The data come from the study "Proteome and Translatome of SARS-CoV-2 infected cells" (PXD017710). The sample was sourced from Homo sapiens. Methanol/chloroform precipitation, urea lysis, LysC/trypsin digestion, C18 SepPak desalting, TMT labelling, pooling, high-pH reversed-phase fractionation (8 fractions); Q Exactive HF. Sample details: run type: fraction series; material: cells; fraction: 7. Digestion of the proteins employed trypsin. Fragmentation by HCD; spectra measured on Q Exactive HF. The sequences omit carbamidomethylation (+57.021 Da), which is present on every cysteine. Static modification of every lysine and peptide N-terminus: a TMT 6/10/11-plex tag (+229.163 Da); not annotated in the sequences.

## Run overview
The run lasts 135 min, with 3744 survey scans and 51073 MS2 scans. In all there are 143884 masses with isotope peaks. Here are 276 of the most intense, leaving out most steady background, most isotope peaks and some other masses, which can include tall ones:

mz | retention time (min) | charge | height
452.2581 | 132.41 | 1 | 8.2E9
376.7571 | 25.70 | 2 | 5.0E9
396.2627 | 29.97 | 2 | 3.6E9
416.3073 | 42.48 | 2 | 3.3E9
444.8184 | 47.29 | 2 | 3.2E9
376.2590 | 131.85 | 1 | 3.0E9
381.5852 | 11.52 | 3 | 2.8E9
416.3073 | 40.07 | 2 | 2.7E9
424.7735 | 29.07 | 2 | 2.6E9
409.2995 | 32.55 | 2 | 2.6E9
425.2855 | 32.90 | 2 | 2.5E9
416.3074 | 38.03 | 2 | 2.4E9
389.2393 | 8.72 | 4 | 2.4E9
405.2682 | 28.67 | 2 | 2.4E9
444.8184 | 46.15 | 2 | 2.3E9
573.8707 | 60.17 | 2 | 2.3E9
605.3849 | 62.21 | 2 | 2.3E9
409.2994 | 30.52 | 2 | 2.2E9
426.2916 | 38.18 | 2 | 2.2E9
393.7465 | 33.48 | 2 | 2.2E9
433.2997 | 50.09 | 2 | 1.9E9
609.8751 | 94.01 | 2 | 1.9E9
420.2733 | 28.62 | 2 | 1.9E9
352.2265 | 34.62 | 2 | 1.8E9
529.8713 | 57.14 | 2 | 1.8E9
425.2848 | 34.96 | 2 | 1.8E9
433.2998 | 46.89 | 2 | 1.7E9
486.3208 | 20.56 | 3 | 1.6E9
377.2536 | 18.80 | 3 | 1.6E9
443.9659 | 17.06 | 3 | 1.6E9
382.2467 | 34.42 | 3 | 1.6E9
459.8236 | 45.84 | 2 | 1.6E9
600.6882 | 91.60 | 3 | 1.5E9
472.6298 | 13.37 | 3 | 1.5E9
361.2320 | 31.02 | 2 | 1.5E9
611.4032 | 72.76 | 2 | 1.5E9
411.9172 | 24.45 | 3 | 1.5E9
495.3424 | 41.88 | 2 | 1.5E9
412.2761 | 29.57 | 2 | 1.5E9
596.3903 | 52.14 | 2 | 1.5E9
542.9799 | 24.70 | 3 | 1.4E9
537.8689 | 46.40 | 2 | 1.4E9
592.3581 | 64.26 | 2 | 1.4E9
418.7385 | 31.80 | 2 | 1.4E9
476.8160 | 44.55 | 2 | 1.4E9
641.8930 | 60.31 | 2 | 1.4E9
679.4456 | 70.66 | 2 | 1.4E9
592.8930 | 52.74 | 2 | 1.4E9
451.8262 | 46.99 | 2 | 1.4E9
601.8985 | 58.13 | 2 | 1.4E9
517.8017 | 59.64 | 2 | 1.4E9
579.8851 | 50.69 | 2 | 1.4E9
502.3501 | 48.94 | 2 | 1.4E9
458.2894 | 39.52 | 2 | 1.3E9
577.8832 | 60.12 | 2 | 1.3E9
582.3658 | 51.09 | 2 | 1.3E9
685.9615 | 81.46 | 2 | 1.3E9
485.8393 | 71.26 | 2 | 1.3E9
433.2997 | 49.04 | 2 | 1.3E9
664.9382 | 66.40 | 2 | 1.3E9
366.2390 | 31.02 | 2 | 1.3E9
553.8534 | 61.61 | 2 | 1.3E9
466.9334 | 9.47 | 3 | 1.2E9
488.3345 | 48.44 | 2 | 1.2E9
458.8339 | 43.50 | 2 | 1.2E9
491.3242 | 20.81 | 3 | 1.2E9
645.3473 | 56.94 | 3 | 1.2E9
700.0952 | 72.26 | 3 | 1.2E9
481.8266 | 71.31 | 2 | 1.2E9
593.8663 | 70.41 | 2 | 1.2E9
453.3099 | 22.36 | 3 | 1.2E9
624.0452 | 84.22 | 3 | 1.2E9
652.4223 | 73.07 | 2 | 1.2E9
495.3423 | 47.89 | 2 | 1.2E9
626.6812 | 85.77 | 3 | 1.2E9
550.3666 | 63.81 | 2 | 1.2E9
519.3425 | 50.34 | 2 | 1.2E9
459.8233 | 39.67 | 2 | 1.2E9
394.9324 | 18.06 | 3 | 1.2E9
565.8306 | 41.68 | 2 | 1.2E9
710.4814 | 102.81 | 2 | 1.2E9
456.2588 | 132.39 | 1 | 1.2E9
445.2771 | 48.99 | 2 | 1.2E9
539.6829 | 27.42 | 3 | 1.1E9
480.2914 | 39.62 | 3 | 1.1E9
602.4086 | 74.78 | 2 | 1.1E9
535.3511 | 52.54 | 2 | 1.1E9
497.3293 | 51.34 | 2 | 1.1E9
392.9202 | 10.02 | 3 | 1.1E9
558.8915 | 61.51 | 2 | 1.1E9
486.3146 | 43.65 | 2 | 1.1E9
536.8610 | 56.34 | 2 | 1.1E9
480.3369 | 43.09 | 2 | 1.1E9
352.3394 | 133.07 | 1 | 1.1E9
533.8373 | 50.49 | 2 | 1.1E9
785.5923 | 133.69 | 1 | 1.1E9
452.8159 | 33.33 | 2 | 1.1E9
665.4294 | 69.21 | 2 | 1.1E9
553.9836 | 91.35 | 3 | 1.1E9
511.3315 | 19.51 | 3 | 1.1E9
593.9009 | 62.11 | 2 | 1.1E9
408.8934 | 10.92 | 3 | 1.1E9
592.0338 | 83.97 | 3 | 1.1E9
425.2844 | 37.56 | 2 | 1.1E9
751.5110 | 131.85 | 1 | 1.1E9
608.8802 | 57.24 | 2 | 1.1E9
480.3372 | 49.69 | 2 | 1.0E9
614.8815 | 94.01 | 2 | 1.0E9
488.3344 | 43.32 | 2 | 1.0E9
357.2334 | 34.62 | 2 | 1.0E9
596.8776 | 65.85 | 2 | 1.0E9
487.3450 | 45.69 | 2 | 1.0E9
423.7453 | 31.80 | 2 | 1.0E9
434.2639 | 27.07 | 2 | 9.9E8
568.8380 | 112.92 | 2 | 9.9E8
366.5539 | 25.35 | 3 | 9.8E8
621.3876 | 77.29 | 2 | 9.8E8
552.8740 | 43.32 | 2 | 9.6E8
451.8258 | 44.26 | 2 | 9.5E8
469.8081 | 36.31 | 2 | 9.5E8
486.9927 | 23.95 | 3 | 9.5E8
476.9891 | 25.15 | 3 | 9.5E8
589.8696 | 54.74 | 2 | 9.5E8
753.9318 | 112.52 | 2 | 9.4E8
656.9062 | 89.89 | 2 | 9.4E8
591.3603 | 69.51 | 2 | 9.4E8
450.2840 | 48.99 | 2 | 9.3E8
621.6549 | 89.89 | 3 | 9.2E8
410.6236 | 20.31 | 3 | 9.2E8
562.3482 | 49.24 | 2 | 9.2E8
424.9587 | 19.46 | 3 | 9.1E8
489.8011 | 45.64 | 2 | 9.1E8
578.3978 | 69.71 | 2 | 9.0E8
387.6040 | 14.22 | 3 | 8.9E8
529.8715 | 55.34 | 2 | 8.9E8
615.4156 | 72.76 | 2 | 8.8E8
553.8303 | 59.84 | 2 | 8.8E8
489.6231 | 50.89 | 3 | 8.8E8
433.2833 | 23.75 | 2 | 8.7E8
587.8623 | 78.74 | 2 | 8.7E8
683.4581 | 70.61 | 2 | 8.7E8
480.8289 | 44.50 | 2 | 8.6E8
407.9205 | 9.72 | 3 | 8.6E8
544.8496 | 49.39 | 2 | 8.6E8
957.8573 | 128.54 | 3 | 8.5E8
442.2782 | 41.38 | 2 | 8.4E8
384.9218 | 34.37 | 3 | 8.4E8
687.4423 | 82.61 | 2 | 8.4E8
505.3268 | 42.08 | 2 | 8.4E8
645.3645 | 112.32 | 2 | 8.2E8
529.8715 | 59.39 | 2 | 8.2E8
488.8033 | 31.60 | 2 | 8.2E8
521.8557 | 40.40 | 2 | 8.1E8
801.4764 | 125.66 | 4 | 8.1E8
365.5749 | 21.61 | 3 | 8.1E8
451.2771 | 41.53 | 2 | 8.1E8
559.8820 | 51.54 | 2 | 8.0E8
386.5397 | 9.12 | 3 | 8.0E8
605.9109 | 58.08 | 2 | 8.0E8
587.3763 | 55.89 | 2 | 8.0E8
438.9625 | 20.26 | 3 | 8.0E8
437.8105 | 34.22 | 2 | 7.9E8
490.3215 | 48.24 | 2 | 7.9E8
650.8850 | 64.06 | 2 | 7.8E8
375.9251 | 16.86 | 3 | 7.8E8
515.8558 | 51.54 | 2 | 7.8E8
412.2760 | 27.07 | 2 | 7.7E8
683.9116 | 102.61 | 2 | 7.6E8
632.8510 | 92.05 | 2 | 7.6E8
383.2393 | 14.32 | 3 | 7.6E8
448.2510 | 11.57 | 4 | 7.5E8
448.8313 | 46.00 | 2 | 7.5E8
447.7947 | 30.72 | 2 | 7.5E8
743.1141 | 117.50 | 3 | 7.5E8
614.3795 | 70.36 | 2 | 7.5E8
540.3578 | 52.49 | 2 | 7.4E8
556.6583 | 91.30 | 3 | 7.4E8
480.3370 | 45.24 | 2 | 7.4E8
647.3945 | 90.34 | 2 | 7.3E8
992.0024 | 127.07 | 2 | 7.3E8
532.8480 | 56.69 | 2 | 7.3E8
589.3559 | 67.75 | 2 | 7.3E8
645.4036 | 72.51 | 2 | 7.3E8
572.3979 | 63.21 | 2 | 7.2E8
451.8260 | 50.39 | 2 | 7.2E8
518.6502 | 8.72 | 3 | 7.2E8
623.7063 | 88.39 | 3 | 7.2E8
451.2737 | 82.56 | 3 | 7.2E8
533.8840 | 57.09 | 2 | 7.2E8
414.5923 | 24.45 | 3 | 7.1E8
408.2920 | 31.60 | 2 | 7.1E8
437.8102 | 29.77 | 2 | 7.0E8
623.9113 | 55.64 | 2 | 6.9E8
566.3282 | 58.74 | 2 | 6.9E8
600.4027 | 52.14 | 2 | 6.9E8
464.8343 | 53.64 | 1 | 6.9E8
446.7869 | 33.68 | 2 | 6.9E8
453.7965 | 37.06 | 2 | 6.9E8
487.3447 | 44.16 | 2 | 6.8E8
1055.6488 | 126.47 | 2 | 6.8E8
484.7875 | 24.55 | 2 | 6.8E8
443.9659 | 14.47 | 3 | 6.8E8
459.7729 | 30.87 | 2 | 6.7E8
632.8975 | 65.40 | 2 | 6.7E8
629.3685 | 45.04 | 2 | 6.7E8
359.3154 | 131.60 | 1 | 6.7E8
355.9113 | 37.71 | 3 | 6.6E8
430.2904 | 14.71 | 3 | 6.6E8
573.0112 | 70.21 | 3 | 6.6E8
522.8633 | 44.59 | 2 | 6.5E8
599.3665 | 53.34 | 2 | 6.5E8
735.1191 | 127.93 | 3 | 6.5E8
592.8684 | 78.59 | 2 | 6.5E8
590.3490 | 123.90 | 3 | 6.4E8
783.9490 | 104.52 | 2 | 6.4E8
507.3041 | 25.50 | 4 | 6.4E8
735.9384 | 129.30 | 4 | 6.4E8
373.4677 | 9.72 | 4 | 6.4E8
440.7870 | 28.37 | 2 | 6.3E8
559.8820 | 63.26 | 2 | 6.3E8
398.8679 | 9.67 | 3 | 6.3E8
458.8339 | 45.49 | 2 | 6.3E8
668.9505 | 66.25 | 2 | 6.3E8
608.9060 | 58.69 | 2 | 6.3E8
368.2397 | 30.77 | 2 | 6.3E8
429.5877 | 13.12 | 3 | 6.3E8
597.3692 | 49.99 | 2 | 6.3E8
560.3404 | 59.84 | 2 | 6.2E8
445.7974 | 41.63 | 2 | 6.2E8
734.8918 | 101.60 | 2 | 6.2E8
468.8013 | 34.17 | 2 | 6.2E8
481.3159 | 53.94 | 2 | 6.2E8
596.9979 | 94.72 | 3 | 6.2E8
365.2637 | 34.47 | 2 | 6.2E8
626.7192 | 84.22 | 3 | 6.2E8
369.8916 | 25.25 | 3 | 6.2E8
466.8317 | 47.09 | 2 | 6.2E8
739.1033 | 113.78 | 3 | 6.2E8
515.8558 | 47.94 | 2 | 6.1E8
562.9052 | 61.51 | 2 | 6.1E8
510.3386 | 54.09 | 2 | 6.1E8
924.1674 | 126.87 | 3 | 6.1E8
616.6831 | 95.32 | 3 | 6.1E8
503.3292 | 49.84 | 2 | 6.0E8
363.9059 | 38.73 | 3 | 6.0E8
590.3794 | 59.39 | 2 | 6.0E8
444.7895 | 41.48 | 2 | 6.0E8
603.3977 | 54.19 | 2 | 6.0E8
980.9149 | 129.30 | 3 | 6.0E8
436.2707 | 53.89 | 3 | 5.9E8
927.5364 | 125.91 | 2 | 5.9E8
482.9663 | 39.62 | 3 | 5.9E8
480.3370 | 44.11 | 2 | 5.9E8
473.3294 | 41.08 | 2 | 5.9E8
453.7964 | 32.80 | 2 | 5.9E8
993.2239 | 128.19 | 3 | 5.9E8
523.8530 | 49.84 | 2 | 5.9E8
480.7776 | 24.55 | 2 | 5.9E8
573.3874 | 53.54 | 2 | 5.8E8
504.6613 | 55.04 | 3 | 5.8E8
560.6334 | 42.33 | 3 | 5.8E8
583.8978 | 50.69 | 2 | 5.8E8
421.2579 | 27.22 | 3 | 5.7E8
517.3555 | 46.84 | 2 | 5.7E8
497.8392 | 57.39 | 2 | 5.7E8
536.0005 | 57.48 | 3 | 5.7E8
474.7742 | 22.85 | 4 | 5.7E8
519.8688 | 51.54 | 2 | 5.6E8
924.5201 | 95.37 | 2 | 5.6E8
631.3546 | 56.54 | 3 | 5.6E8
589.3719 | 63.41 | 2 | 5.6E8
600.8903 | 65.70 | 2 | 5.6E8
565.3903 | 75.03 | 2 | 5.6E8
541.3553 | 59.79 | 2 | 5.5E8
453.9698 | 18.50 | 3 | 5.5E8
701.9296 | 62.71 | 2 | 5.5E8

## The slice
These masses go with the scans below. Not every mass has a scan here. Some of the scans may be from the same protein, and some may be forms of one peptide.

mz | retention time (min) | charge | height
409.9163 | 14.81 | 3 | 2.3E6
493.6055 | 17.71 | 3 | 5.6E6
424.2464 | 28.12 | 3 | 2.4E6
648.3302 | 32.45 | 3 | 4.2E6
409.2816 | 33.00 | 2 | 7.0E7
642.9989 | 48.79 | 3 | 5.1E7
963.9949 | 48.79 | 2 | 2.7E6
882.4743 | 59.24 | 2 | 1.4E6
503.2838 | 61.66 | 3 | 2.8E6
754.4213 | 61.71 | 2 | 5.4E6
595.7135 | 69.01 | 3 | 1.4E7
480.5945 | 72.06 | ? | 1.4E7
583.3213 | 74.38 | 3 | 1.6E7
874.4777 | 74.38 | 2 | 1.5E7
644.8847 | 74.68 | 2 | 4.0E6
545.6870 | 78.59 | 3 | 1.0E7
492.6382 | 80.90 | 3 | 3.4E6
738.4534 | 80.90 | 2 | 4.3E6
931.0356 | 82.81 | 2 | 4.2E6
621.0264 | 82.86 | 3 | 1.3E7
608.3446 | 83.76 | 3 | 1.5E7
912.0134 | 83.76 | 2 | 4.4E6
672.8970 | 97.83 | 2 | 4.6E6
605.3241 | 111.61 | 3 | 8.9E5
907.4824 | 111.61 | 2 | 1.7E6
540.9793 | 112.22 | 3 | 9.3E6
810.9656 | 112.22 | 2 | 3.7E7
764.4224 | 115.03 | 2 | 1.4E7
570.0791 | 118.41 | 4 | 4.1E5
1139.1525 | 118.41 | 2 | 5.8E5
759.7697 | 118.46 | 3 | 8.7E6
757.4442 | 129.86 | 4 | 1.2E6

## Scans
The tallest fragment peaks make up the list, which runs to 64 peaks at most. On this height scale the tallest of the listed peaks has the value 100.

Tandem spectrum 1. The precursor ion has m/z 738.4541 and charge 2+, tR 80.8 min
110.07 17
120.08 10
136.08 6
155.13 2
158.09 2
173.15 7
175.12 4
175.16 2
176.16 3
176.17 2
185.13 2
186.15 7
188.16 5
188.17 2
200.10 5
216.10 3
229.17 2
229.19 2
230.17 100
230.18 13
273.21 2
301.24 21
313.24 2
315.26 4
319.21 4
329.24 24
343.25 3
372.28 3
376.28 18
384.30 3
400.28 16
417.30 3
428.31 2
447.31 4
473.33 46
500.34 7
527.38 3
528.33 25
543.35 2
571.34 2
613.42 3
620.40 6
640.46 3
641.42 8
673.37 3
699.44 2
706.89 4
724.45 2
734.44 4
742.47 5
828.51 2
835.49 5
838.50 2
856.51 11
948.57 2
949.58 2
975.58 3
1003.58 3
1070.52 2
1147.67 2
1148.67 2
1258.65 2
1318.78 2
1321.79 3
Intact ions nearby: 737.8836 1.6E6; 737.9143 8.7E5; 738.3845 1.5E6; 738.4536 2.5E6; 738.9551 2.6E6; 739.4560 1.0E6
Hits:
1. VAQLTNFPK | 0.99
From: Pogo transposable element with ZNF domain (POGZ, Q7Z3K3)
Identified fragments: 376.28 is y1 +K, 473.33 is y2 +P, 620.40 is y3 +F, 734.44 is y4 +N, 835.49 is y5 +T, 948.57 is y6 +L, 1147.67 is y8 +AQ, 329.24 is b1 +V, 400.28 is b2 +A, 528.33 is b3 +Q, 641.42 is b4 +L, 742.47 is b5 +T, 856.51 is b6 +N, 1003.58 is b7 +F, 724.45 is b5-H2O, 838.50 is b6-H2O, 301.24 is a1, 372.28 is a2, 500.34 is a3, 613.42 is a4, 828.51 is a6, 975.58 is a7, 200.10 is internal AQ, 216.10 is internal TN, 120.08 is imm F, 230.17 is cleaved tag

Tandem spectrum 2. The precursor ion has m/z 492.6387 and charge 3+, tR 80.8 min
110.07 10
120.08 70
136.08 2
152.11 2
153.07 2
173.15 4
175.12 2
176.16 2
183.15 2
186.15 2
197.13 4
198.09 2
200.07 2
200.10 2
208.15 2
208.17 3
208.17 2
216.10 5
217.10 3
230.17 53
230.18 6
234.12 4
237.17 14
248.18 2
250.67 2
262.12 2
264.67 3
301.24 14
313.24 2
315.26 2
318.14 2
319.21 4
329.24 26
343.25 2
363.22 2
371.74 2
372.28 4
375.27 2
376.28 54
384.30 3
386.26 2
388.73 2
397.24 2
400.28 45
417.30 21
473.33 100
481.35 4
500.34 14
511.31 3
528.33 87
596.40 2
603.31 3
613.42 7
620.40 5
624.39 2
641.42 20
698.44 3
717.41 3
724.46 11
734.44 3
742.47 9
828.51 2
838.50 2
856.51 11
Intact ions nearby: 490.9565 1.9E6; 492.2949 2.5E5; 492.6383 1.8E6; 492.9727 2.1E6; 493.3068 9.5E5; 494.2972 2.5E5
Same neutral mass as scan 1, in a different charge state and at about the same time. Shared peaks include scan 1's b3, b4, b5, b6, y1, y2, y3 and y4.
Hits:
1. VAQLTNFPK | 0.99
From: Pogo transposable element with ZNF domain (POGZ, Q7Z3K3)
Identified fragments: 376.28 is y1 +K, 473.33 is y2 +P, 237.17 is y2^2+, 620.40 is y3 +F, 734.44 is y4 +N, 329.24 is b1 +V, 400.28 is b2 +A, 528.33 is b3 +Q, 641.42 is b4 +L, 742.47 is b5 +T, 856.51 is b6 +N, 717.41 is y4-NH3, 511.31 is b3-NH3, 624.39 is b4-NH3, 724.46 is b5-H2O, 838.50 is b6-H2O, 301.24 is a1, 372.28 is a2, 500.34 is a3, 613.42 is a4, 828.51 is a6, 198.09 is internal TN-H2O, 200.10 is internal AQ, 216.10 is internal TN, 234.12 is internal NF-CO, 262.12 is internal NF, 120.08 is imm F, 230.17 is cleaved tag

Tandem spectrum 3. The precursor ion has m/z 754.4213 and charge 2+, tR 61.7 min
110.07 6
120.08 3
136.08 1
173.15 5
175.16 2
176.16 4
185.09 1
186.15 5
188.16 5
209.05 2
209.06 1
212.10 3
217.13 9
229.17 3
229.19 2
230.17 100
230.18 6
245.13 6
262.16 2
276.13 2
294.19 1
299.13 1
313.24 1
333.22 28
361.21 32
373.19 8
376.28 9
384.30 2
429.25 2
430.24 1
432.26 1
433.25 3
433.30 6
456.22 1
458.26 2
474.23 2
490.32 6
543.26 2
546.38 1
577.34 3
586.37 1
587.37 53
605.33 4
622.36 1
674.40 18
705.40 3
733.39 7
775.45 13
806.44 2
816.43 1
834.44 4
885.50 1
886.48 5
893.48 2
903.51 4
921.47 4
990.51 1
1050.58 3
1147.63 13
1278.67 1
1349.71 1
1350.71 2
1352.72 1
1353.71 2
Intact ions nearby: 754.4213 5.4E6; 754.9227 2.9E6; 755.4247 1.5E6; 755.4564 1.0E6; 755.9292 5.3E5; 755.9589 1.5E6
Hits:
1. MPFQTSPGGK | 0.99
From: Methyl-CpG-binding protein 2 (MECP2, P51608)
Identified fragments: 376.28 is y1 +K, 433.30 is y2 +G, 490.32 is y3 +G, 587.37 is y4 +P, 674.40 is y5 +S, 775.45 is y6 +T, 903.51 is y7 +Q, 1050.58 is y8 +F, 1147.63 is y9 +P, 361.21 is b1 +M, 458.26 is b2 +P, 605.33 is b3 +F, 733.39 is b4 +Q, 834.44 is b5 +T, 921.47 is b6 +S, 885.50 is y7-H2O, 886.48 is y7-NH3, 816.43 is b5-H2O, 333.22 is a1, 577.34 is a3, 705.40 is a4, 806.44 is a5, 893.48 is a6, 185.09 is internal SP, 212.10 is internal PGG, 217.13 is internal PF-CO, 245.13 is internal PF, 276.13 is internal FQ, 299.13 is internal SPGG, 373.19 is internal PFQ, 474.23 is internal PFQT, 120.08 is imm F, 230.17 is cleaved tag

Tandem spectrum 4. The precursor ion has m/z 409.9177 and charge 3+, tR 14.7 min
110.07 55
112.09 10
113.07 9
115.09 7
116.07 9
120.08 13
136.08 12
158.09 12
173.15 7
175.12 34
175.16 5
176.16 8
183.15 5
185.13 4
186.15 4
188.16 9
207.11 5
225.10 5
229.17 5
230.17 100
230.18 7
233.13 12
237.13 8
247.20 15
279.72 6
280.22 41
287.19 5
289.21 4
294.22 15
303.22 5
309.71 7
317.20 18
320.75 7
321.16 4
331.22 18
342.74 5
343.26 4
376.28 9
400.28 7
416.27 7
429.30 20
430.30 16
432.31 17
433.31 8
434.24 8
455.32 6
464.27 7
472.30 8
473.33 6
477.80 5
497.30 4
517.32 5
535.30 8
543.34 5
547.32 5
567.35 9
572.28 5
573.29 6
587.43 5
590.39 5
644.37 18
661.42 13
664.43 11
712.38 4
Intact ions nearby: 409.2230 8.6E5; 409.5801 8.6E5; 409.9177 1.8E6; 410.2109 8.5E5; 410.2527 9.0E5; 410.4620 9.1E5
Hits:
1. TPRPLTSAR | 0.99
From: Ribosomal RNA processing protein 1 homolog A (RRP1, P56182)
Identified fragments: 175.12 is y1 +R, 434.24 is y4 +TSA, 547.32 is y5 +L, 644.37 is y6 +P, 331.22 is b1 +T, 158.09 is y1-NH3, 567.35 is b3-NH3, 303.22 is a1, 400.28 is a2, 112.09 is imm R-NH3, 230.17 is cleaved tag

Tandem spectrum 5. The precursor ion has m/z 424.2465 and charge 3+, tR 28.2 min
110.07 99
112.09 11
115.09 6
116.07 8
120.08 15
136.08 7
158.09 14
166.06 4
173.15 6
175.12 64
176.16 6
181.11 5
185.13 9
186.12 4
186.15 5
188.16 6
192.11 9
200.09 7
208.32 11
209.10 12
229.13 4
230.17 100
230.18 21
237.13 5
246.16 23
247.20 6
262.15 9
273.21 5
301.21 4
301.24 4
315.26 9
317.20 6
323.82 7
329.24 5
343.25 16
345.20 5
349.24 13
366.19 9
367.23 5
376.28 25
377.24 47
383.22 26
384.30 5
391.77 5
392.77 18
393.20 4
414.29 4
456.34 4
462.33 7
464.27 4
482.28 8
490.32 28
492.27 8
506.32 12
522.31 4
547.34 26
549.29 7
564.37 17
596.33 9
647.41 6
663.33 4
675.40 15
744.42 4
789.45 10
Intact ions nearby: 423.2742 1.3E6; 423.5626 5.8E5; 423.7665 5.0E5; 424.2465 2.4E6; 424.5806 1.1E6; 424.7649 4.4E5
Hits:
1. FLGQNVHAR | 0.99
From: Inositol polyphosphate-4-phosphatase type I A (INPP4A, Q96PE3)
Identified fragments: 175.12 is y1 +R, 246.16 is y2 +A, 383.22 is y3 +H, 192.11 is y3^2+, 482.28 is y4 +V, 596.33 is y5 +N, 377.24 is b1 +F, 490.32 is b2 +L, 547.34 is b3 +G, 675.40 is b4 +Q, 789.45 is b5 +N, 158.09 is y1-NH3, 229.13 is y2-NH3, 366.19 is y3-NH3, 464.27 is y4-H2O, 349.24 is a1, 462.33 is a2, 647.41 is a4, 181.11 is internal HA-CO, 209.10 is internal HA, 237.13 is internal VH, 110.07 is imm H, 112.09 is imm R-NH3, 120.08 is imm F, 230.17 is cleaved tag

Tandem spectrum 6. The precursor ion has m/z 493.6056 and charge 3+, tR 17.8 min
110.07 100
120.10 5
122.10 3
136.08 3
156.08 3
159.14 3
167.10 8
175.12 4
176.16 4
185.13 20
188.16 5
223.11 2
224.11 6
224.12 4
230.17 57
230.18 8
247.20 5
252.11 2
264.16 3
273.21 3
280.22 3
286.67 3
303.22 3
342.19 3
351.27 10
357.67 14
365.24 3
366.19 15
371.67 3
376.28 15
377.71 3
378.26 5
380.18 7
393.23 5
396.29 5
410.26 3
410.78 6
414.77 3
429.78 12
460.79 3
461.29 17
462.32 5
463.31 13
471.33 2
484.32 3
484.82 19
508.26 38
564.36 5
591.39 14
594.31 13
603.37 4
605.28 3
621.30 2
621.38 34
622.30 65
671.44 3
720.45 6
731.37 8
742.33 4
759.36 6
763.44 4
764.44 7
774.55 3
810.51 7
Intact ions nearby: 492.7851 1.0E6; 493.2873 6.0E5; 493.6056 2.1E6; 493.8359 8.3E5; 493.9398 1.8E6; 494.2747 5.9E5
Hits:
1. YDNHVGTSK | 0.99
From: Cingulin (CGN, Q9P2M7)
Identified fragments: 376.28 is y1 +K, 463.31 is y2 +S, 564.36 is y3 +T, 621.38 is y4 +G, 720.45 is y5 +V, 393.23 is b1 +Y, 508.26 is b2 +D, 622.30 is b3 +N, 759.36 is b4 +H, 380.18 is b4^2+, 603.37 is y4-H2O, 605.28 is b3-NH3, 742.33 is b4-NH3, 371.67 is b4-NH3^2+, 365.24 is a1, 594.31 is a3, 731.37 is a4, 252.11 is internal NH, 110.07 is imm H, 136.08 is imm Y, 230.17 is cleaved tag

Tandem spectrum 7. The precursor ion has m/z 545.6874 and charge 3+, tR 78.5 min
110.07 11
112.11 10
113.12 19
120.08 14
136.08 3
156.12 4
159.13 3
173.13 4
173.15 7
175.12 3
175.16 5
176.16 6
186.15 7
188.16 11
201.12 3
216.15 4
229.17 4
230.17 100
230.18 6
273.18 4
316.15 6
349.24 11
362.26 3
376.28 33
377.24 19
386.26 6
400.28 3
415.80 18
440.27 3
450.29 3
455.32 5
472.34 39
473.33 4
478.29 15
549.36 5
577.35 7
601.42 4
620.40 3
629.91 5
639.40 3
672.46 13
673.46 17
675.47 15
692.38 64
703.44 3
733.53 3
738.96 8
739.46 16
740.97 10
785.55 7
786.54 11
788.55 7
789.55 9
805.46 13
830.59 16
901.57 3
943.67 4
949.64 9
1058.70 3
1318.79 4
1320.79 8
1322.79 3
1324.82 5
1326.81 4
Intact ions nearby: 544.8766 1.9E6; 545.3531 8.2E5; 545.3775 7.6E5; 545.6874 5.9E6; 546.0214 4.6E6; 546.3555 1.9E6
Hits:
1. FTVDLPKK | 0.99
From: Eukaryotic peptide chain release factor subunit 1 (ETF1, P62495)
Identified fragments: 376.28 is y1 +K, 733.53 is y2 +K, 830.59 is y3 +P, 415.80 is y3^2+, 943.67 is y4 +L, 472.34 is y4^2+, 1058.70 is y5 +D, 629.91 is y7^2+ +TV, 377.24 is b1 +F, 478.29 is b2 +T, 577.35 is b3 +V, 692.38 is b4 +D, 805.46 is b5 +L, 349.24 is a1, 450.29 is a2, 549.36 is a3, 173.13 is internal TV-CO, 201.12 is internal TV, 316.15 is internal TVD, 455.32 is internal PK, 120.08 is imm F, 230.17 is cleaved tag

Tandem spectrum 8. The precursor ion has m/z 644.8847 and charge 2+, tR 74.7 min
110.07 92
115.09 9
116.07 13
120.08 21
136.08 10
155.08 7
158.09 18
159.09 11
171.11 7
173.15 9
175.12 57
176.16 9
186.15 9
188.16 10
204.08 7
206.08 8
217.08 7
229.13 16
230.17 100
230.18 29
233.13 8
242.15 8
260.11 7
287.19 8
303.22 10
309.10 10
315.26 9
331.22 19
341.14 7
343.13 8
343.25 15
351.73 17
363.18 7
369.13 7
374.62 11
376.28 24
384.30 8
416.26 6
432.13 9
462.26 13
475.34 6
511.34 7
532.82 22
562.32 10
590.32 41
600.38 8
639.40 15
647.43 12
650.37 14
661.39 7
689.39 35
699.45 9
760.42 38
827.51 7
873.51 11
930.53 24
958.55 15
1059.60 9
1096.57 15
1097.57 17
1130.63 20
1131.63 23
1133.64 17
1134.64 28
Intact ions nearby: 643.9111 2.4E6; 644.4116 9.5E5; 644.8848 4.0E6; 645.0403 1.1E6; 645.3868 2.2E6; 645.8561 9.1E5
Hits:
1. TMQVALGLAR | 0.99
From: Transforming growth factor-beta receptor-associated protein 1 (TGFBRAP1, Q8WUH2)
Identified fragments: 175.12 is y1 +R, 416.26 is y4 +GLA, 600.38 is y6 +AL, 699.45 is y7 +V, 827.51 is y8 +Q, 958.55 is y9 +M, 331.22 is b1 +T, 462.26 is b2 +M, 590.32 is b3 +Q, 689.39 is b4 +V, 760.42 is b5 +A, 873.51 is b6 +L, 930.53 is b7 +G, 158.09 is y1-NH3, 229.13 is y2-NH3, 303.22 is a1, 562.32 is a3, 661.39 is a4, 242.15 is internal ALG, 230.17 is cleaved tag

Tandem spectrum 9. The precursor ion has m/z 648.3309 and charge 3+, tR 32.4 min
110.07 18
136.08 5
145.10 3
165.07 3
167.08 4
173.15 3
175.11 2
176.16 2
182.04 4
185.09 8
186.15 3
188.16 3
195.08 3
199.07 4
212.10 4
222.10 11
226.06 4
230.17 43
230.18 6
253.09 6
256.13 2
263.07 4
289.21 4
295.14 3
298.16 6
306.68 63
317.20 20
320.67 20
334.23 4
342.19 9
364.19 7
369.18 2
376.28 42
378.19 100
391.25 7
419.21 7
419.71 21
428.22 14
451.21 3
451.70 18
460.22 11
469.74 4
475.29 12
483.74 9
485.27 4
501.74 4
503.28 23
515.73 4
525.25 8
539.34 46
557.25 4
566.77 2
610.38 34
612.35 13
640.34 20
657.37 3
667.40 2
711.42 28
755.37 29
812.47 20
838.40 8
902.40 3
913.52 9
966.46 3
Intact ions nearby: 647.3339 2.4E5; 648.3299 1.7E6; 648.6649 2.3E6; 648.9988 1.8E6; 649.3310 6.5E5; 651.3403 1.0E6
Hits:
1. SWHDM(ox)QTTTAYK | 0.99
From: Tumor protein D53 (TPD52L1, Q16890)
Identified fragments: 376.28 is y1 +K, 539.34 is y2 +Y, 610.38 is y3 +A, 711.42 is y4 +T, 812.47 is y5 +T, 913.52 is y6 +T, 317.20 is b1 +S, 503.28 is b2 +W, 640.34 is b3 +H, 320.67 is b3^2+, 755.37 is b4 +D, 378.19 is b4^2+, 902.40 is b5 +M(ox), 451.70 is b5^2+, 515.73 is b6^2+ +Q, 485.27 is b2-H2O, 369.18 is b4-H2O^2+, 838.40 is b5-CH4SO, 966.46 is b6-CH4SO, 557.25 is b7-H2O^2+, 289.21 is a1, 475.29 is a2, 612.35 is a3, 253.09 is internal HD, 263.07 is internal DM(ox), 110.07 is imm H, 136.08 is imm Y, 230.17 is cleaved tag

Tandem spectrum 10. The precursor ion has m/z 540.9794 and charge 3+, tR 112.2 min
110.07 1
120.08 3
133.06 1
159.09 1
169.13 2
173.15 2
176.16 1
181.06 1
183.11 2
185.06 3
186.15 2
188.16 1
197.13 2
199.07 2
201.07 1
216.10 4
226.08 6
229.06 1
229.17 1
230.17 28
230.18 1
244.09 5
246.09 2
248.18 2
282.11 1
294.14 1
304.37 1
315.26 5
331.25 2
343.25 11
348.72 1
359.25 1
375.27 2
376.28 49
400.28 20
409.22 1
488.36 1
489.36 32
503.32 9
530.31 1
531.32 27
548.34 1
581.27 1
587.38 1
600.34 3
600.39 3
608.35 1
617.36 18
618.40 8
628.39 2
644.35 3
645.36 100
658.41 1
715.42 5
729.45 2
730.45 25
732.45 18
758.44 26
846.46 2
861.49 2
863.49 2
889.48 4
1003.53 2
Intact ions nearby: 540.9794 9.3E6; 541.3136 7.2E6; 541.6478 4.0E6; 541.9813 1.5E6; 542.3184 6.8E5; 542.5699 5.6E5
Hits:
1. LGMNLMNELK | 0.99
From: Tumor protein D53 (TPD52L1, Q16890)
Identified fragments: 376.28 is y1 +K, 489.36 is y2 +L, 618.40 is y3 +E, 732.45 is y4 +N, 863.49 is y5 +M, 343.25 is b1 +L, 400.28 is b2 +G, 531.32 is b3 +M, 645.36 is b4 +N, 758.44 is b5 +L, 889.48 is b6 +M, 1003.53 is b7 +N, 359.25 is y1-NH3, 600.39 is y3-H2O, 715.42 is y4-NH3, 846.46 is y5-NH3, 315.26 is a1, 503.32 is a3, 617.36 is a4, 730.45 is a5, 861.49 is a6, 216.10 is internal NE-CO, 226.08 is internal NE-H2O, 244.09 is internal NE, 246.09 is internal MN, 230.17 is cleaved tag

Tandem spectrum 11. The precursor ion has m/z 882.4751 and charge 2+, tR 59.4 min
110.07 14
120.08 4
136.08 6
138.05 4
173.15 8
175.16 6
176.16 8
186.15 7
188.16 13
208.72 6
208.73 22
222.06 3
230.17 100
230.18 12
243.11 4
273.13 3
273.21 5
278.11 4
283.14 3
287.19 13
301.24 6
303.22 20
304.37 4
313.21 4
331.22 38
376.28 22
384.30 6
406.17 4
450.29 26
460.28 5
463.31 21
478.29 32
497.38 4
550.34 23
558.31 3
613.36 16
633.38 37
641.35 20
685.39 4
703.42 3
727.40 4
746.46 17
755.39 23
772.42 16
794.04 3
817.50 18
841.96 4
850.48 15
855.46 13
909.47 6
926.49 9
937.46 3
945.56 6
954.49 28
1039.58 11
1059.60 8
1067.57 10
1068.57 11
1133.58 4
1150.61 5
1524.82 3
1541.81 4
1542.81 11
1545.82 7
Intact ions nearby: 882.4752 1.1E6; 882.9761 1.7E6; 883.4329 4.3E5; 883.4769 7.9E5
Hits:
1. TFYNQAIM(ox)SSK | 0.99
From: Methylcrotonoyl-CoA carboxylase beta chain, mitochondrial (MCCC2, Q9HCC0)
Identified fragments: 376.28 is y1 +K, 463.31 is y2 +S, 550.34 is y3 +S, 331.22 is b1 +T, 478.29 is b2 +F, 641.35 is b3 +Y, 755.39 is b4 +N, 954.49 is b6 +QA, 1067.57 is b7 +I, 633.38 is y4-CH4SO, 746.46 is y5-CH4SO, 817.50 is y6-CH4SO, 945.56 is y7-CH4SO, 1059.60 is y8-CH4SO, 460.28 is b2-H2O, 937.46 is b6-NH3, 1150.61 is b8-CH4SO, 303.22 is a1, 450.29 is a2, 613.36 is a3, 727.40 is a4, 926.49 is a6, 1039.58 is a7, 850.48 is p-CH4SO^2+, 406.17 is internal YNQ, 120.08 is imm F, 136.08 is imm Y, 230.17 is cleaved tag, 1068.57 is b7 13C

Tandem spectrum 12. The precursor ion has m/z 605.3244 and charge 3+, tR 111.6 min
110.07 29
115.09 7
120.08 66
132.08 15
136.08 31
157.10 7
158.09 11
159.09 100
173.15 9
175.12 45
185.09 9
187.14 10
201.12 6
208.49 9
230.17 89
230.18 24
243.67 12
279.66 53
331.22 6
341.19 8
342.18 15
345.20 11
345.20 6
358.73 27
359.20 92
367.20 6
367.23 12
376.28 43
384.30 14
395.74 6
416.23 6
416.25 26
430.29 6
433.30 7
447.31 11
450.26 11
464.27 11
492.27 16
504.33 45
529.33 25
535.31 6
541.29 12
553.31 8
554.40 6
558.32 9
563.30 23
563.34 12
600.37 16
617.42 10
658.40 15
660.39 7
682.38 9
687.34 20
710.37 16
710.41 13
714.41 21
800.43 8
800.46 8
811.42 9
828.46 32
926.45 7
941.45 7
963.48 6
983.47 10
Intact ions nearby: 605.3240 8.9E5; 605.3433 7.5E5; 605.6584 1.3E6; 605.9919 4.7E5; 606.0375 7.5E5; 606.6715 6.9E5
Hits:
1. WIANNWINVDPSR | 0.99
From: Transmembrane prolyl 4-hydroxylase (P4HTM, Q9NXG6)
Identified fragments: 175.12 is y1 +R, 359.20 is y3 +PS, 687.34 is y6 +NVD, 800.43 is y7 +I, 416.25 is b1 +W, 529.33 is b2 +I, 600.37 is b3 +A, 714.41 is b4 +N, 828.46 is b5 +N, 158.09 is y1-NH3, 341.19 is y3-H2O, 342.18 is y3-NH3, 800.46 is a5, 159.09 is imm W, 230.17 is cleaved tag

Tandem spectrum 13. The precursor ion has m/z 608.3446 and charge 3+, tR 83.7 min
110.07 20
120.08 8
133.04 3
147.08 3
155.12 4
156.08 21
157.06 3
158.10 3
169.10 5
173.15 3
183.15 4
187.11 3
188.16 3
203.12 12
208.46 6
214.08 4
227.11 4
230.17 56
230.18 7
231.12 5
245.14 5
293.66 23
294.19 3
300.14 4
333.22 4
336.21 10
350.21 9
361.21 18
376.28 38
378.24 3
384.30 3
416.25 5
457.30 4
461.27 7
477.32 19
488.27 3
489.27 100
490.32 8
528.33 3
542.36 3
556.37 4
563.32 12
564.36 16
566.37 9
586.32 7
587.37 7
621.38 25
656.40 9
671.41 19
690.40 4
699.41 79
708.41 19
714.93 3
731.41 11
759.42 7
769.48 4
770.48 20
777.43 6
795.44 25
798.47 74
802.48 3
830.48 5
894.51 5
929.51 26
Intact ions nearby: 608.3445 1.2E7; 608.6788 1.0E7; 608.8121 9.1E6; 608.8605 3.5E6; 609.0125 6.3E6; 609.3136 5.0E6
Hits:
1. MQPLVMVSSGSTK | 0.99
From: Cingulin (CGN, Q9P2M7)
Identified fragments: 376.28 is y1 +K, 477.32 is y2 +T, 564.36 is y3 +S, 621.38 is y4 +G, 708.41 is y5 +S, 795.44 is y6 +S, 894.51 is y7 +V, 361.21 is b1 +M, 489.27 is b2 +Q, 586.32 is b3 +P, 699.41 is b4 +L, 798.47 is b5 +V, 929.51 is b6 +M, 690.40 is y5-H2O, 777.43 is y6-H2O, 333.22 is a1, 461.27 is a2, 671.41 is a4, 770.48 is a5, 169.10 is internal VS-H2O, 187.11 is internal VS, 203.12 is internal VM-CO, 231.12 is internal VM, 230.17 is cleaved tag

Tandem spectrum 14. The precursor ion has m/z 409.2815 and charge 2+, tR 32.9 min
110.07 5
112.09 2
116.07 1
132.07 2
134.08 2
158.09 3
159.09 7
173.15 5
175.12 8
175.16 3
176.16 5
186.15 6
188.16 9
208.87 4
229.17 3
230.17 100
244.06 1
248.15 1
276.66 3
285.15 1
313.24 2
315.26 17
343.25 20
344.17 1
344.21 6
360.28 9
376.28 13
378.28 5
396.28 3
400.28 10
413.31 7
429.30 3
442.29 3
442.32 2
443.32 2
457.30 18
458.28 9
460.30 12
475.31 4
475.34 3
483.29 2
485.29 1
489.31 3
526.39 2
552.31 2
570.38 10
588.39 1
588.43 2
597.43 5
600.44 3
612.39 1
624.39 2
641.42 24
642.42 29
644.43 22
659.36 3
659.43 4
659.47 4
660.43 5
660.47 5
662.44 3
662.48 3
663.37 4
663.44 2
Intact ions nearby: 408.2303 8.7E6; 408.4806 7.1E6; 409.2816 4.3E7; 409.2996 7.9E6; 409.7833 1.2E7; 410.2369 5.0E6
Hits: none found

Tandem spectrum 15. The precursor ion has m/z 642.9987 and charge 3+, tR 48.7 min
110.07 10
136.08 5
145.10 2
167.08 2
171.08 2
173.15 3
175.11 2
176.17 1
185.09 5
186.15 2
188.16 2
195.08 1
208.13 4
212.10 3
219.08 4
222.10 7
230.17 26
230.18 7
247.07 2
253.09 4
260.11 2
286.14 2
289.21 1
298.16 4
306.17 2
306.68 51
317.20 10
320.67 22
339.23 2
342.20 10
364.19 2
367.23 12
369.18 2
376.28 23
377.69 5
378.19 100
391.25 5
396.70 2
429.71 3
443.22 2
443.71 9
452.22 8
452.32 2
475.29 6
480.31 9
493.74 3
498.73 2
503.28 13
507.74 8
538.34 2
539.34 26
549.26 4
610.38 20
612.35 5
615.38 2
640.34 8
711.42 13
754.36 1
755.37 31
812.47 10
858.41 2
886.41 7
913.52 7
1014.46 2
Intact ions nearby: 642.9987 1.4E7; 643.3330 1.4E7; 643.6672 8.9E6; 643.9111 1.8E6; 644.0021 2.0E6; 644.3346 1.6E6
Against scan 9, the neutral mass is about 16.00 Da lighter. The peaks in common include scan 9's b4, b4^2+, y1, y2, y3, y4, y5 and y6. Shifted by that mass, divided by the ion's charge: that scan's b5 to 886.41, b5^2+ to 443.71, b6^2+ to 507.74.
Hits:
1. SWHDMQTTTAYK | 0.99
From: Tumor protein D53 (TPD52L1, Q16890)
Identified fragments: 376.28 is y1 +K, 539.34 is y2 +Y, 610.38 is y3 +A, 711.42 is y4 +T, 812.47 is y5 +T, 913.52 is y6 +T, 317.20 is b1 +S, 503.28 is b2 +W, 640.34 is b3 +H, 320.67 is b3^2+, 755.37 is b4 +D, 378.19 is b4^2+, 886.41 is b5 +M, 443.71 is b5^2+, 1014.46 is b6 +Q, 507.74 is b6^2+, 369.18 is b4-H2O^2+, 498.73 is b6-H2O^2+, 549.26 is b7-H2O^2+, 289.21 is a1, 475.29 is a2, 612.35 is a3, 858.41 is a5, 219.08 is internal DM-CO, 247.07 is internal DM, 253.09 is internal HD, 260.11 is internal MQ, 110.07 is imm H, 136.08 is imm Y, 230.17 is cleaved tag

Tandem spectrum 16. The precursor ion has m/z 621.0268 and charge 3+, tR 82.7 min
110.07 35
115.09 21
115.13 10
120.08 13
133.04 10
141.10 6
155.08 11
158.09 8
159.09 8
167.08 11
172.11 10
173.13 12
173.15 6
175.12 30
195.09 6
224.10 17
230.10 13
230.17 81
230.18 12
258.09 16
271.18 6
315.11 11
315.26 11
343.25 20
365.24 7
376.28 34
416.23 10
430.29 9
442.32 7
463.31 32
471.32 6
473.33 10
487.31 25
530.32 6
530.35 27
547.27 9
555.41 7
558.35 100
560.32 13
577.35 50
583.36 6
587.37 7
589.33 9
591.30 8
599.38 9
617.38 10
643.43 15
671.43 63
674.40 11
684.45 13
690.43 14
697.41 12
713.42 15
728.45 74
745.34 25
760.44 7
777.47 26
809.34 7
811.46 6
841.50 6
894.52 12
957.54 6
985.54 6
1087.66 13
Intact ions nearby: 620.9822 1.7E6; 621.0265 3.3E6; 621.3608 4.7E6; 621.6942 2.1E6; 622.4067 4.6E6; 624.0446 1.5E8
Hits:
1. ISGAIGPCVSLNSK | 0.99
From: Protein transport protein Sec23A (SEC23A, Q15436)
Identified fragments: 376.28 is y1 +K, 463.31 is y2 +S, 577.35 is y3 +N, 690.43 is y4 +L, 777.47 is y5 +S, 343.25 is b1 +I, 430.29 is b2 +S, 487.31 is b3 +G, 558.35 is b4 +A, 671.43 is b5 +I, 728.45 is b6 +G, 985.54 is b8 +PC, 560.32 is y3-NH3, 760.44 is y5-NH3, 315.26 is a1, 530.35 is a4, 643.43 is a5, 957.54 is a8, 155.08 is internal GP, 230.10 is internal PC-CO, 258.09 is internal PC, 315.11 is internal GPC, 133.04 is imm C(cam), 230.17 is cleaved tag

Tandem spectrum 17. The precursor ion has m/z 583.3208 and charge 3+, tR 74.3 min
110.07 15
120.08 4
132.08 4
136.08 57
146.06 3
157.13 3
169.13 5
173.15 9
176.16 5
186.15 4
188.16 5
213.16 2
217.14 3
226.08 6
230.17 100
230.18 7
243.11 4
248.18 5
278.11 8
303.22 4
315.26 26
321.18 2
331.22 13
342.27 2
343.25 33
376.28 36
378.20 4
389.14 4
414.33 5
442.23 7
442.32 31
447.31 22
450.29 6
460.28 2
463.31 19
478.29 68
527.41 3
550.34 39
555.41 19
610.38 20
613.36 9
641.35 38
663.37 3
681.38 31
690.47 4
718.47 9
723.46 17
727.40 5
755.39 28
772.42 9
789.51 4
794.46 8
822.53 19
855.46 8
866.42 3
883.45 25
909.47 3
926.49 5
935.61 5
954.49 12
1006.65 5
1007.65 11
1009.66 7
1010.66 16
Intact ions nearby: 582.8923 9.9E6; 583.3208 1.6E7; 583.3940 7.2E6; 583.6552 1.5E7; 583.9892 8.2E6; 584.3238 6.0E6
Compared with scan 11, the neutral mass is about 16.00 Da lighter. Recurring here: that scan's b1, b2, b3, b4, b6, y1, y2 and y3.
Hits:
1. TFYNQAIMSSK | 0.99
From: Methylcrotonoyl-CoA carboxylase beta chain, mitochondrial (MCCC2, Q9HCC0)
Identified fragments: 376.28 is y1 +K, 463.31 is y2 +S, 550.34 is y3 +S, 681.38 is y4 +M, 794.46 is y5 +I, 331.22 is b1 +T, 478.29 is b2 +F, 641.35 is b3 +Y, 755.39 is b4 +N, 883.45 is b5 +Q, 954.49 is b6 +A, 663.37 is y4-H2O, 460.28 is b2-H2O, 866.42 is b5-NH3, 303.22 is a1, 450.29 is a2, 613.36 is a3, 727.40 is a4, 855.46 is a5, 926.49 is a6, 243.11 is internal NQ, 278.11 is internal YN, 120.08 is imm F, 136.08 is imm Y, 230.17 is cleaved tag

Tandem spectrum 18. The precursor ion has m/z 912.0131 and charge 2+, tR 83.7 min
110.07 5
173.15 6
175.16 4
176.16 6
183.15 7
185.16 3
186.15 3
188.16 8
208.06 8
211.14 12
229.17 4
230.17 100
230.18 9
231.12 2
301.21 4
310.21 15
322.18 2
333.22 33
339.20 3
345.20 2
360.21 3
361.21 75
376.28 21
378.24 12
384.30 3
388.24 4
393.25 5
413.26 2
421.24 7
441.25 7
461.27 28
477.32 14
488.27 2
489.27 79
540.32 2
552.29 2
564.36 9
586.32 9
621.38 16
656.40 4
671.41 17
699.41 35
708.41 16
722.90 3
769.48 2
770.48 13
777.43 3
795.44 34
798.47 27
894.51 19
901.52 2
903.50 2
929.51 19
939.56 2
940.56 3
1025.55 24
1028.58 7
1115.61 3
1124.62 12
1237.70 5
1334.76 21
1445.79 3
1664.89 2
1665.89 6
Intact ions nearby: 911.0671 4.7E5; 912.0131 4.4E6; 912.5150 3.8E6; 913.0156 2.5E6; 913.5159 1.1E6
Same neutral mass as scan 13, at another charge and at about the same time. The peaks in common include that scan's b6, y1, y2, y3, y4, y5, y6 and y7.
Hits:
1. MQPLVMVSSGSTK | 0.99
From: Cingulin (CGN, Q9P2M7)
Identified fragments: 376.28 is y1 +K, 477.32 is y2 +T, 564.36 is y3 +S, 621.38 is y4 +G, 708.41 is y5 +S, 795.44 is y6 +S, 894.51 is y7 +V, 1025.55 is y8 +M, 1124.62 is y9 +V, 1237.70 is y10 +L, 1334.76 is y11 +P, 361.21 is b1 +M, 489.27 is b2 +Q, 586.32 is b3 +P, 699.41 is b4 +L, 798.47 is b5 +V, 929.51 is b6 +M, 1028.58 is b7 +V, 1115.61 is b8 +S, 777.43 is y6-H2O, 1445.79 is y12-NH3, 722.90 is y12-H2O^2+, 333.22 is a1, 461.27 is a2, 671.41 is a4, 770.48 is a5, 901.52 is a6, 903.50 is p-NH3^2+, 183.15 is internal PL-CO, 211.14 is internal PL, 231.12 is internal VM, 310.21 is internal PLV, 339.20 is internal QPL, 441.25 is internal PLVM, 540.32 is internal PLVMV, 230.17 is cleaved tag

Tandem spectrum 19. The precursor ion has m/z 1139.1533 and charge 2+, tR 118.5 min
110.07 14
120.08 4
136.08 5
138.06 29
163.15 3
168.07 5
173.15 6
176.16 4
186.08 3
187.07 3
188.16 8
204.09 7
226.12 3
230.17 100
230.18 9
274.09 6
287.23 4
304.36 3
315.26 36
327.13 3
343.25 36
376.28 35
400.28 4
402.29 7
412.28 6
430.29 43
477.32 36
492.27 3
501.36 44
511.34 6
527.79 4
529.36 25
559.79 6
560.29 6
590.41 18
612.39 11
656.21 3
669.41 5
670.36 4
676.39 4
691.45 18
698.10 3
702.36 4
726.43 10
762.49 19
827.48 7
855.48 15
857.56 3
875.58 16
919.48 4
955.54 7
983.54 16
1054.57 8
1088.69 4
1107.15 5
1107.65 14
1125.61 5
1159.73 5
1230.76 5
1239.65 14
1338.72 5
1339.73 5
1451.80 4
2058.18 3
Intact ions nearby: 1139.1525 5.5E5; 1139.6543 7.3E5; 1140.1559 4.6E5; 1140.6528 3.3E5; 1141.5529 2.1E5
Hits:
1. ISVM(ox)GGEQAANVLATITK | 0.99
From: Methylcrotonoyl-CoA carboxylase beta chain, mitochondrial (MCCC2, Q9HCC0)
Identified fragments: 376.28 is y1 +K, 477.32 is y2 +T, 590.41 is y3 +I, 691.45 is y4 +T, 762.49 is y5 +A, 875.58 is y6 +L, 1088.69 is y8 +NV, 1159.73 is y9 +A, 1230.76 is y10 +A, 343.25 is b1 +I, 430.29 is b2 +S, 529.36 is b3 +V, 676.39 is b4 +M(ox), 919.48 is b7 +GGE, 857.56 is y6-H2O, 412.28 is b2-H2O, 511.34 is b3-H2O, 612.39 is b4-CH4SO, 669.41 is b5-CH4SO, 726.43 is b6-CH4SO, 855.48 is b7-CH4SO, 983.54 is b8-CH4SO, 1054.57 is b9-CH4SO, 1125.61 is b10-CH4SO, 1239.65 is b11-CH4SO, 1338.72 is b12-CH4SO, 1451.80 is b13-CH4SO, 315.26 is a1, 402.29 is a2, 501.36 is a3, 1107.15 is p-CH4SO^2+, 187.07 is internal GE, 230.17 is cleaved tag, 1339.73 is b12-CH4SO 13C

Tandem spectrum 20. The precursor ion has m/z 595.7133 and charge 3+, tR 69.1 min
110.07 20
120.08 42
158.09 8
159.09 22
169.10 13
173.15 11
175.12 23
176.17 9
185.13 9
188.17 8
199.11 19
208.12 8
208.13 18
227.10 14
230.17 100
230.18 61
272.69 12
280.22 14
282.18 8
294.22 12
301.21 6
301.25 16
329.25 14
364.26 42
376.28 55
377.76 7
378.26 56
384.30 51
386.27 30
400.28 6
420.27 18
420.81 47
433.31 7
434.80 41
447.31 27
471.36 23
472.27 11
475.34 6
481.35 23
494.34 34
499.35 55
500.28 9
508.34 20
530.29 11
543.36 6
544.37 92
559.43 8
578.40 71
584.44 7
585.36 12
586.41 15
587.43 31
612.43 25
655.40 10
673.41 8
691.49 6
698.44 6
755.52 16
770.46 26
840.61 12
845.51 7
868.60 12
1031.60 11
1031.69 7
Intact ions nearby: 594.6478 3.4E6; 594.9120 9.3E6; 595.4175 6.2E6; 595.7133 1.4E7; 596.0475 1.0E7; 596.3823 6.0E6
Hits:
1. KPALFPEPAK | 0.99
From: Chromosome alignment-maintaining phosphoprotein 1 (CHAMP1, Q96JM3)
Identified fragments: 376.28 is y1 +K, 447.31 is y2 +A, 544.37 is y3 +P, 272.69 is y3^2+, 673.41 is y4 +E, 770.46 is y5 +P, 587.43 is b1 +K, 294.22 is b1^2+, 755.52 is b3 +PA, 378.26 is b3^2+, 868.60 is b4 +L, 434.80 is b4^2+, 508.34 is b5^2+ +F, 655.40 is y4-H2O, 559.43 is a1, 840.61 is a4, 282.18 is internal PAL, 120.08 is imm F, 230.17 is cleaved tag

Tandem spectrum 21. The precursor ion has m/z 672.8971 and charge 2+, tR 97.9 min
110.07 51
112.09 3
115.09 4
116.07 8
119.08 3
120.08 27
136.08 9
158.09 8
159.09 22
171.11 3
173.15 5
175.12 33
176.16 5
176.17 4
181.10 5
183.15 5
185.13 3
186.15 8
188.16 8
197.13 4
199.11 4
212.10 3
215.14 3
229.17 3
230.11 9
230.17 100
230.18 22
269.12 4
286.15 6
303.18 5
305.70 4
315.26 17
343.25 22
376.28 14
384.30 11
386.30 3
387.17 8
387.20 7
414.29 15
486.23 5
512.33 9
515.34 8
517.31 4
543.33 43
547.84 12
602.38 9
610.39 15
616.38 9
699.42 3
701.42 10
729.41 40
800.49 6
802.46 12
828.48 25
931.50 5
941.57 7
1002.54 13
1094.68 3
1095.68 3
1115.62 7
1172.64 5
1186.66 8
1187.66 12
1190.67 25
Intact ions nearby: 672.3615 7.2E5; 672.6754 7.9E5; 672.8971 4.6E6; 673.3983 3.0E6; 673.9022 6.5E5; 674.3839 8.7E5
Hits:
1. LAEWVLTQR | 0.99
From: Pogo transposable element with ZNF domain (POGZ, Q7Z3K3)
Identified fragments: 175.12 is y1 +R, 303.18 is y2 +Q, 517.31 is y4 +LT, 616.38 is y5 +V, 802.46 is y6 +W, 931.50 is y7 +E, 1002.54 is y8 +A, 343.25 is b1 +L, 414.29 is b2 +A, 543.33 is b3 +E, 729.41 is b4 +W, 828.48 is b5 +V, 941.57 is b6 +L, 158.09 is y1-NH3, 286.15 is y2-NH3, 387.20 is y3-NH3, 315.26 is a1, 386.30 is a2, 515.34 is a3, 701.42 is a4, 800.49 is a5, 387.17 is internal AEW, 486.23 is internal AEWV, 112.09 is imm R-NH3, 159.09 is imm W, 230.17 is cleaved tag

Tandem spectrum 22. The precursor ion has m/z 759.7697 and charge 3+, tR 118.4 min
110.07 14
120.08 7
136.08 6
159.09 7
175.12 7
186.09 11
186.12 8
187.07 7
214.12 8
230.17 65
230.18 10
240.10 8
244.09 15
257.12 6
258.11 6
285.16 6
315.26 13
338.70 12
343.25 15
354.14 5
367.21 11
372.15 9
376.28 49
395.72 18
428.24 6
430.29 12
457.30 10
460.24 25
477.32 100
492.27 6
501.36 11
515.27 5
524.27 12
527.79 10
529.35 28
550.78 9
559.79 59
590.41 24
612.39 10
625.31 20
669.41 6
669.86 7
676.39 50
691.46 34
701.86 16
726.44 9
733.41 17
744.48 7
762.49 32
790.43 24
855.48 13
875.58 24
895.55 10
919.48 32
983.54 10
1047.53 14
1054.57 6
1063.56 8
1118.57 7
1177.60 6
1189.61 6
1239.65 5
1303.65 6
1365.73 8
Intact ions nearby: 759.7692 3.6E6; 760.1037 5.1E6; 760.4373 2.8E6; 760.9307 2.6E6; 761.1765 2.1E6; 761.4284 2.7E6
The same neutral mass as scan 19, at another charge and at about the same time. Shared peaks include that scan's b4, b7, y1, y2, y3, y4, y5 and y6.
Hits:
1. ISVM(ox)GGEQAANVLATITK | 0.99
From: Methylcrotonoyl-CoA carboxylase beta chain, mitochondrial (MCCC2, Q9HCC0)
Identified fragments: 376.28 is y1 +K, 477.32 is y2 +T, 590.41 is y3 +I, 691.46 is y4 +T, 762.49 is y5 +A, 875.58 is y6 +L, 343.25 is b1 +I, 430.29 is b2 +S, 529.35 is b3 +V, 676.39 is b4 +M(ox), 733.41 is b5 +G, 790.43 is b6 +G, 919.48 is b7 +E, 1047.53 is b8 +Q, 1118.57 is b9 +A, 1189.61 is b10 +A, 1303.65 is b11 +N, 744.48 is y5-H2O, 612.39 is b4-CH4SO, 669.41 is b5-CH4SO, 726.44 is b6-CH4SO, 855.48 is b7-CH4SO, 983.54 is b8-CH4SO, 1054.57 is b9-CH4SO, 1239.65 is b11-CH4SO, 315.26 is a1, 501.36 is a3, 186.09 is internal AN, 186.12 is internal NV-CO, 187.07 is internal GE, 214.12 is internal NV, 240.10 is internal EQ-H2O, 244.09 is internal GGE, 257.12 is internal AAN, 258.11 is internal EQ, 285.16 is internal ANV, 372.15 is internal GGEQ, 230.17 is cleaved tag

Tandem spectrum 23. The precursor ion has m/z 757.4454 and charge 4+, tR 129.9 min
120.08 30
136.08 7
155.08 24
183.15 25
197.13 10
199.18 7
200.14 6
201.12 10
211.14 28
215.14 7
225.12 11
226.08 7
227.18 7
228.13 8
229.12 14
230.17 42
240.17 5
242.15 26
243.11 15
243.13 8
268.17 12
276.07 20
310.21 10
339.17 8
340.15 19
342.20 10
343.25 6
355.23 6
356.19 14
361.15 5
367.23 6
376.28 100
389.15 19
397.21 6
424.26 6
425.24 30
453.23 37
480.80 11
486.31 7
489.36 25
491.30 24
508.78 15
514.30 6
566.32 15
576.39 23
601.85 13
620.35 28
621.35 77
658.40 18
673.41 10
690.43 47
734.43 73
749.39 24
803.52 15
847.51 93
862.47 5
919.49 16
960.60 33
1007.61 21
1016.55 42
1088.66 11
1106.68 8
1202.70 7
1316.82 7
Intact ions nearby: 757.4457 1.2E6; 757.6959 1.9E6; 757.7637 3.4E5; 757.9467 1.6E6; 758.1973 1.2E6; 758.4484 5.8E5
Hits:
1. LYDIILQNLVELLQLPGLEEDK | 0.99
From: Signal recognition particle subunit SRP68 (SRP68, Q9UHB9)
Identified fragments: 376.28 is y1 +K, 491.30 is y2 +D, 620.35 is y3 +E, 749.39 is y4 +E, 862.47 is y5 +L, 919.49 is y6 +G, 1016.55 is y7 +P, 508.78 is y7^2+, 343.25 is b1 +L, 621.35 is b3 +YD, 734.43 is b4 +I, 847.51 is b5 +I, 960.60 is b6 +L, 1088.66 is b7 +Q, 1202.70 is b8 +N, 155.08 is internal PG, 183.15 is internal LP-CO, 199.18 is internal II-CO, 200.14 is internal NL-CO, 201.12 is internal DI-CO, 211.14 is internal LP, 215.14 is internal EL-CO, 225.12 is internal EL-H2O, 227.18 is internal II, 228.13 is internal NL, 229.12 is internal DI, 242.15 is internal LQ, 243.11 is internal QN, 243.13 is internal EL, 268.17 is internal LPG, 342.20 is internal DII, 355.23 is internal ILQ, 356.19 is internal LQN, 397.21 is internal PGLE, 136.08 is imm Y, 230.17 is cleaved tag

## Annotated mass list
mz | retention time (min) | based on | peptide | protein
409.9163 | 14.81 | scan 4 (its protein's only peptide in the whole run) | TPRPLTSAR | RRP1 (rests on one peptide)
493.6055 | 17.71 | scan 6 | YDNHVGTSK | CGN
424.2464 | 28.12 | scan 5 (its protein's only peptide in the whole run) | FLGQNVHAR | INPP4A (rests on one peptide)
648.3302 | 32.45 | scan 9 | SWHDM(ox)QTTTAYK | TPD52L1
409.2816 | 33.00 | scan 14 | unknown | -
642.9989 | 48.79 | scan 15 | SWHDMQTTTAYK | TPD52L1
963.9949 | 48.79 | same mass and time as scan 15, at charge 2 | SWHDMQTTTAYK | TPD52L1
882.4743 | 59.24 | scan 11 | TFYNQAIM(ox)SSK | MCCC2
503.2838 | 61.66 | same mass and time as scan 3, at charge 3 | MPFQTSPGGK | MECP2
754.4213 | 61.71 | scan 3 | MPFQTSPGGK | MECP2
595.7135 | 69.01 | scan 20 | KPALFPEPAK | CHAMP1
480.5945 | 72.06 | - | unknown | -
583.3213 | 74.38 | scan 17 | TFYNQAIMSSK | MCCC2
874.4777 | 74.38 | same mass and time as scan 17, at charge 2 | TFYNQAIMSSK | MCCC2
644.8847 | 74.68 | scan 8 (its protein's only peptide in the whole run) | TMQVALGLAR | TGFBRAP1 (rests on one peptide)
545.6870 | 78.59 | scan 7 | FTVDLPKK | ETF1
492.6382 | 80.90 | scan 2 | VAQLTNFPK | POGZ
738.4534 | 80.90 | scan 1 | VAQLTNFPK | POGZ
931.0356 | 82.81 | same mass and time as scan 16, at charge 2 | ISGAIGPCVSLNSK | SEC23A
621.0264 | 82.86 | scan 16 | ISGAIGPCVSLNSK | SEC23A
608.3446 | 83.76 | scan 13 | MQPLVMVSSGSTK | CGN
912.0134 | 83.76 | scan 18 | MQPLVMVSSGSTK | CGN
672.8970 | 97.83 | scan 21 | LAEWVLTQR | POGZ
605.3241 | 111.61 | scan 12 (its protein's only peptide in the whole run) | WIANNWINVDPSR | P4HTM (rests on one peptide)
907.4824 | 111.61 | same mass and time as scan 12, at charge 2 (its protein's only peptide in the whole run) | WIANNWINVDPSR | P4HTM (rests on one peptide)
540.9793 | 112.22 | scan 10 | LGMNLMNELK | TPD52L1
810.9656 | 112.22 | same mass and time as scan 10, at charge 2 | LGMNLMNELK | TPD52L1
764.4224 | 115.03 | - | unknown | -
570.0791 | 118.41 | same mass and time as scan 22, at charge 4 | ISVM(ox)GGEQAANVLATITK | MCCC2
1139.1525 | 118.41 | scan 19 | ISVM(ox)GGEQAANVLATITK | MCCC2
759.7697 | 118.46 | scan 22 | ISVM(ox)GGEQAANVLATITK | MCCC2
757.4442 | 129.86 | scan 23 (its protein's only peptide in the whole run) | LYDIILQNLVELLQLPGLEEDK | SRP68 (rests on one peptide)

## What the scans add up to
- Scans 1, 2 and 21: 2 peptides of Pogo transposable element with ZNF domain (POGZ, Q7Z3K3). These scans cover residues 481-489 and 1031-1039 of its 1410 residues.
- Scans 6, 13 and 18: 2 peptides of Cingulin (CGN, Q9P2M7). These scans cover residues 241-249 and 344-356 of its 1203 residues.
- Scans 9, 10 and 15: 2 peptides of Tumor protein D53 (TPD52L1, Q16890). These scans cover residues 71-80 and 86-97 of its 204 residues.
- Scans 11, 17, 19 and 22: 2 peptides of Methylcrotonoyl-CoA carboxylase beta chain, mitochondrial (MCCC2, Q9HCC0). These scans cover residues 194-204 and 470-487 of its 563 residues.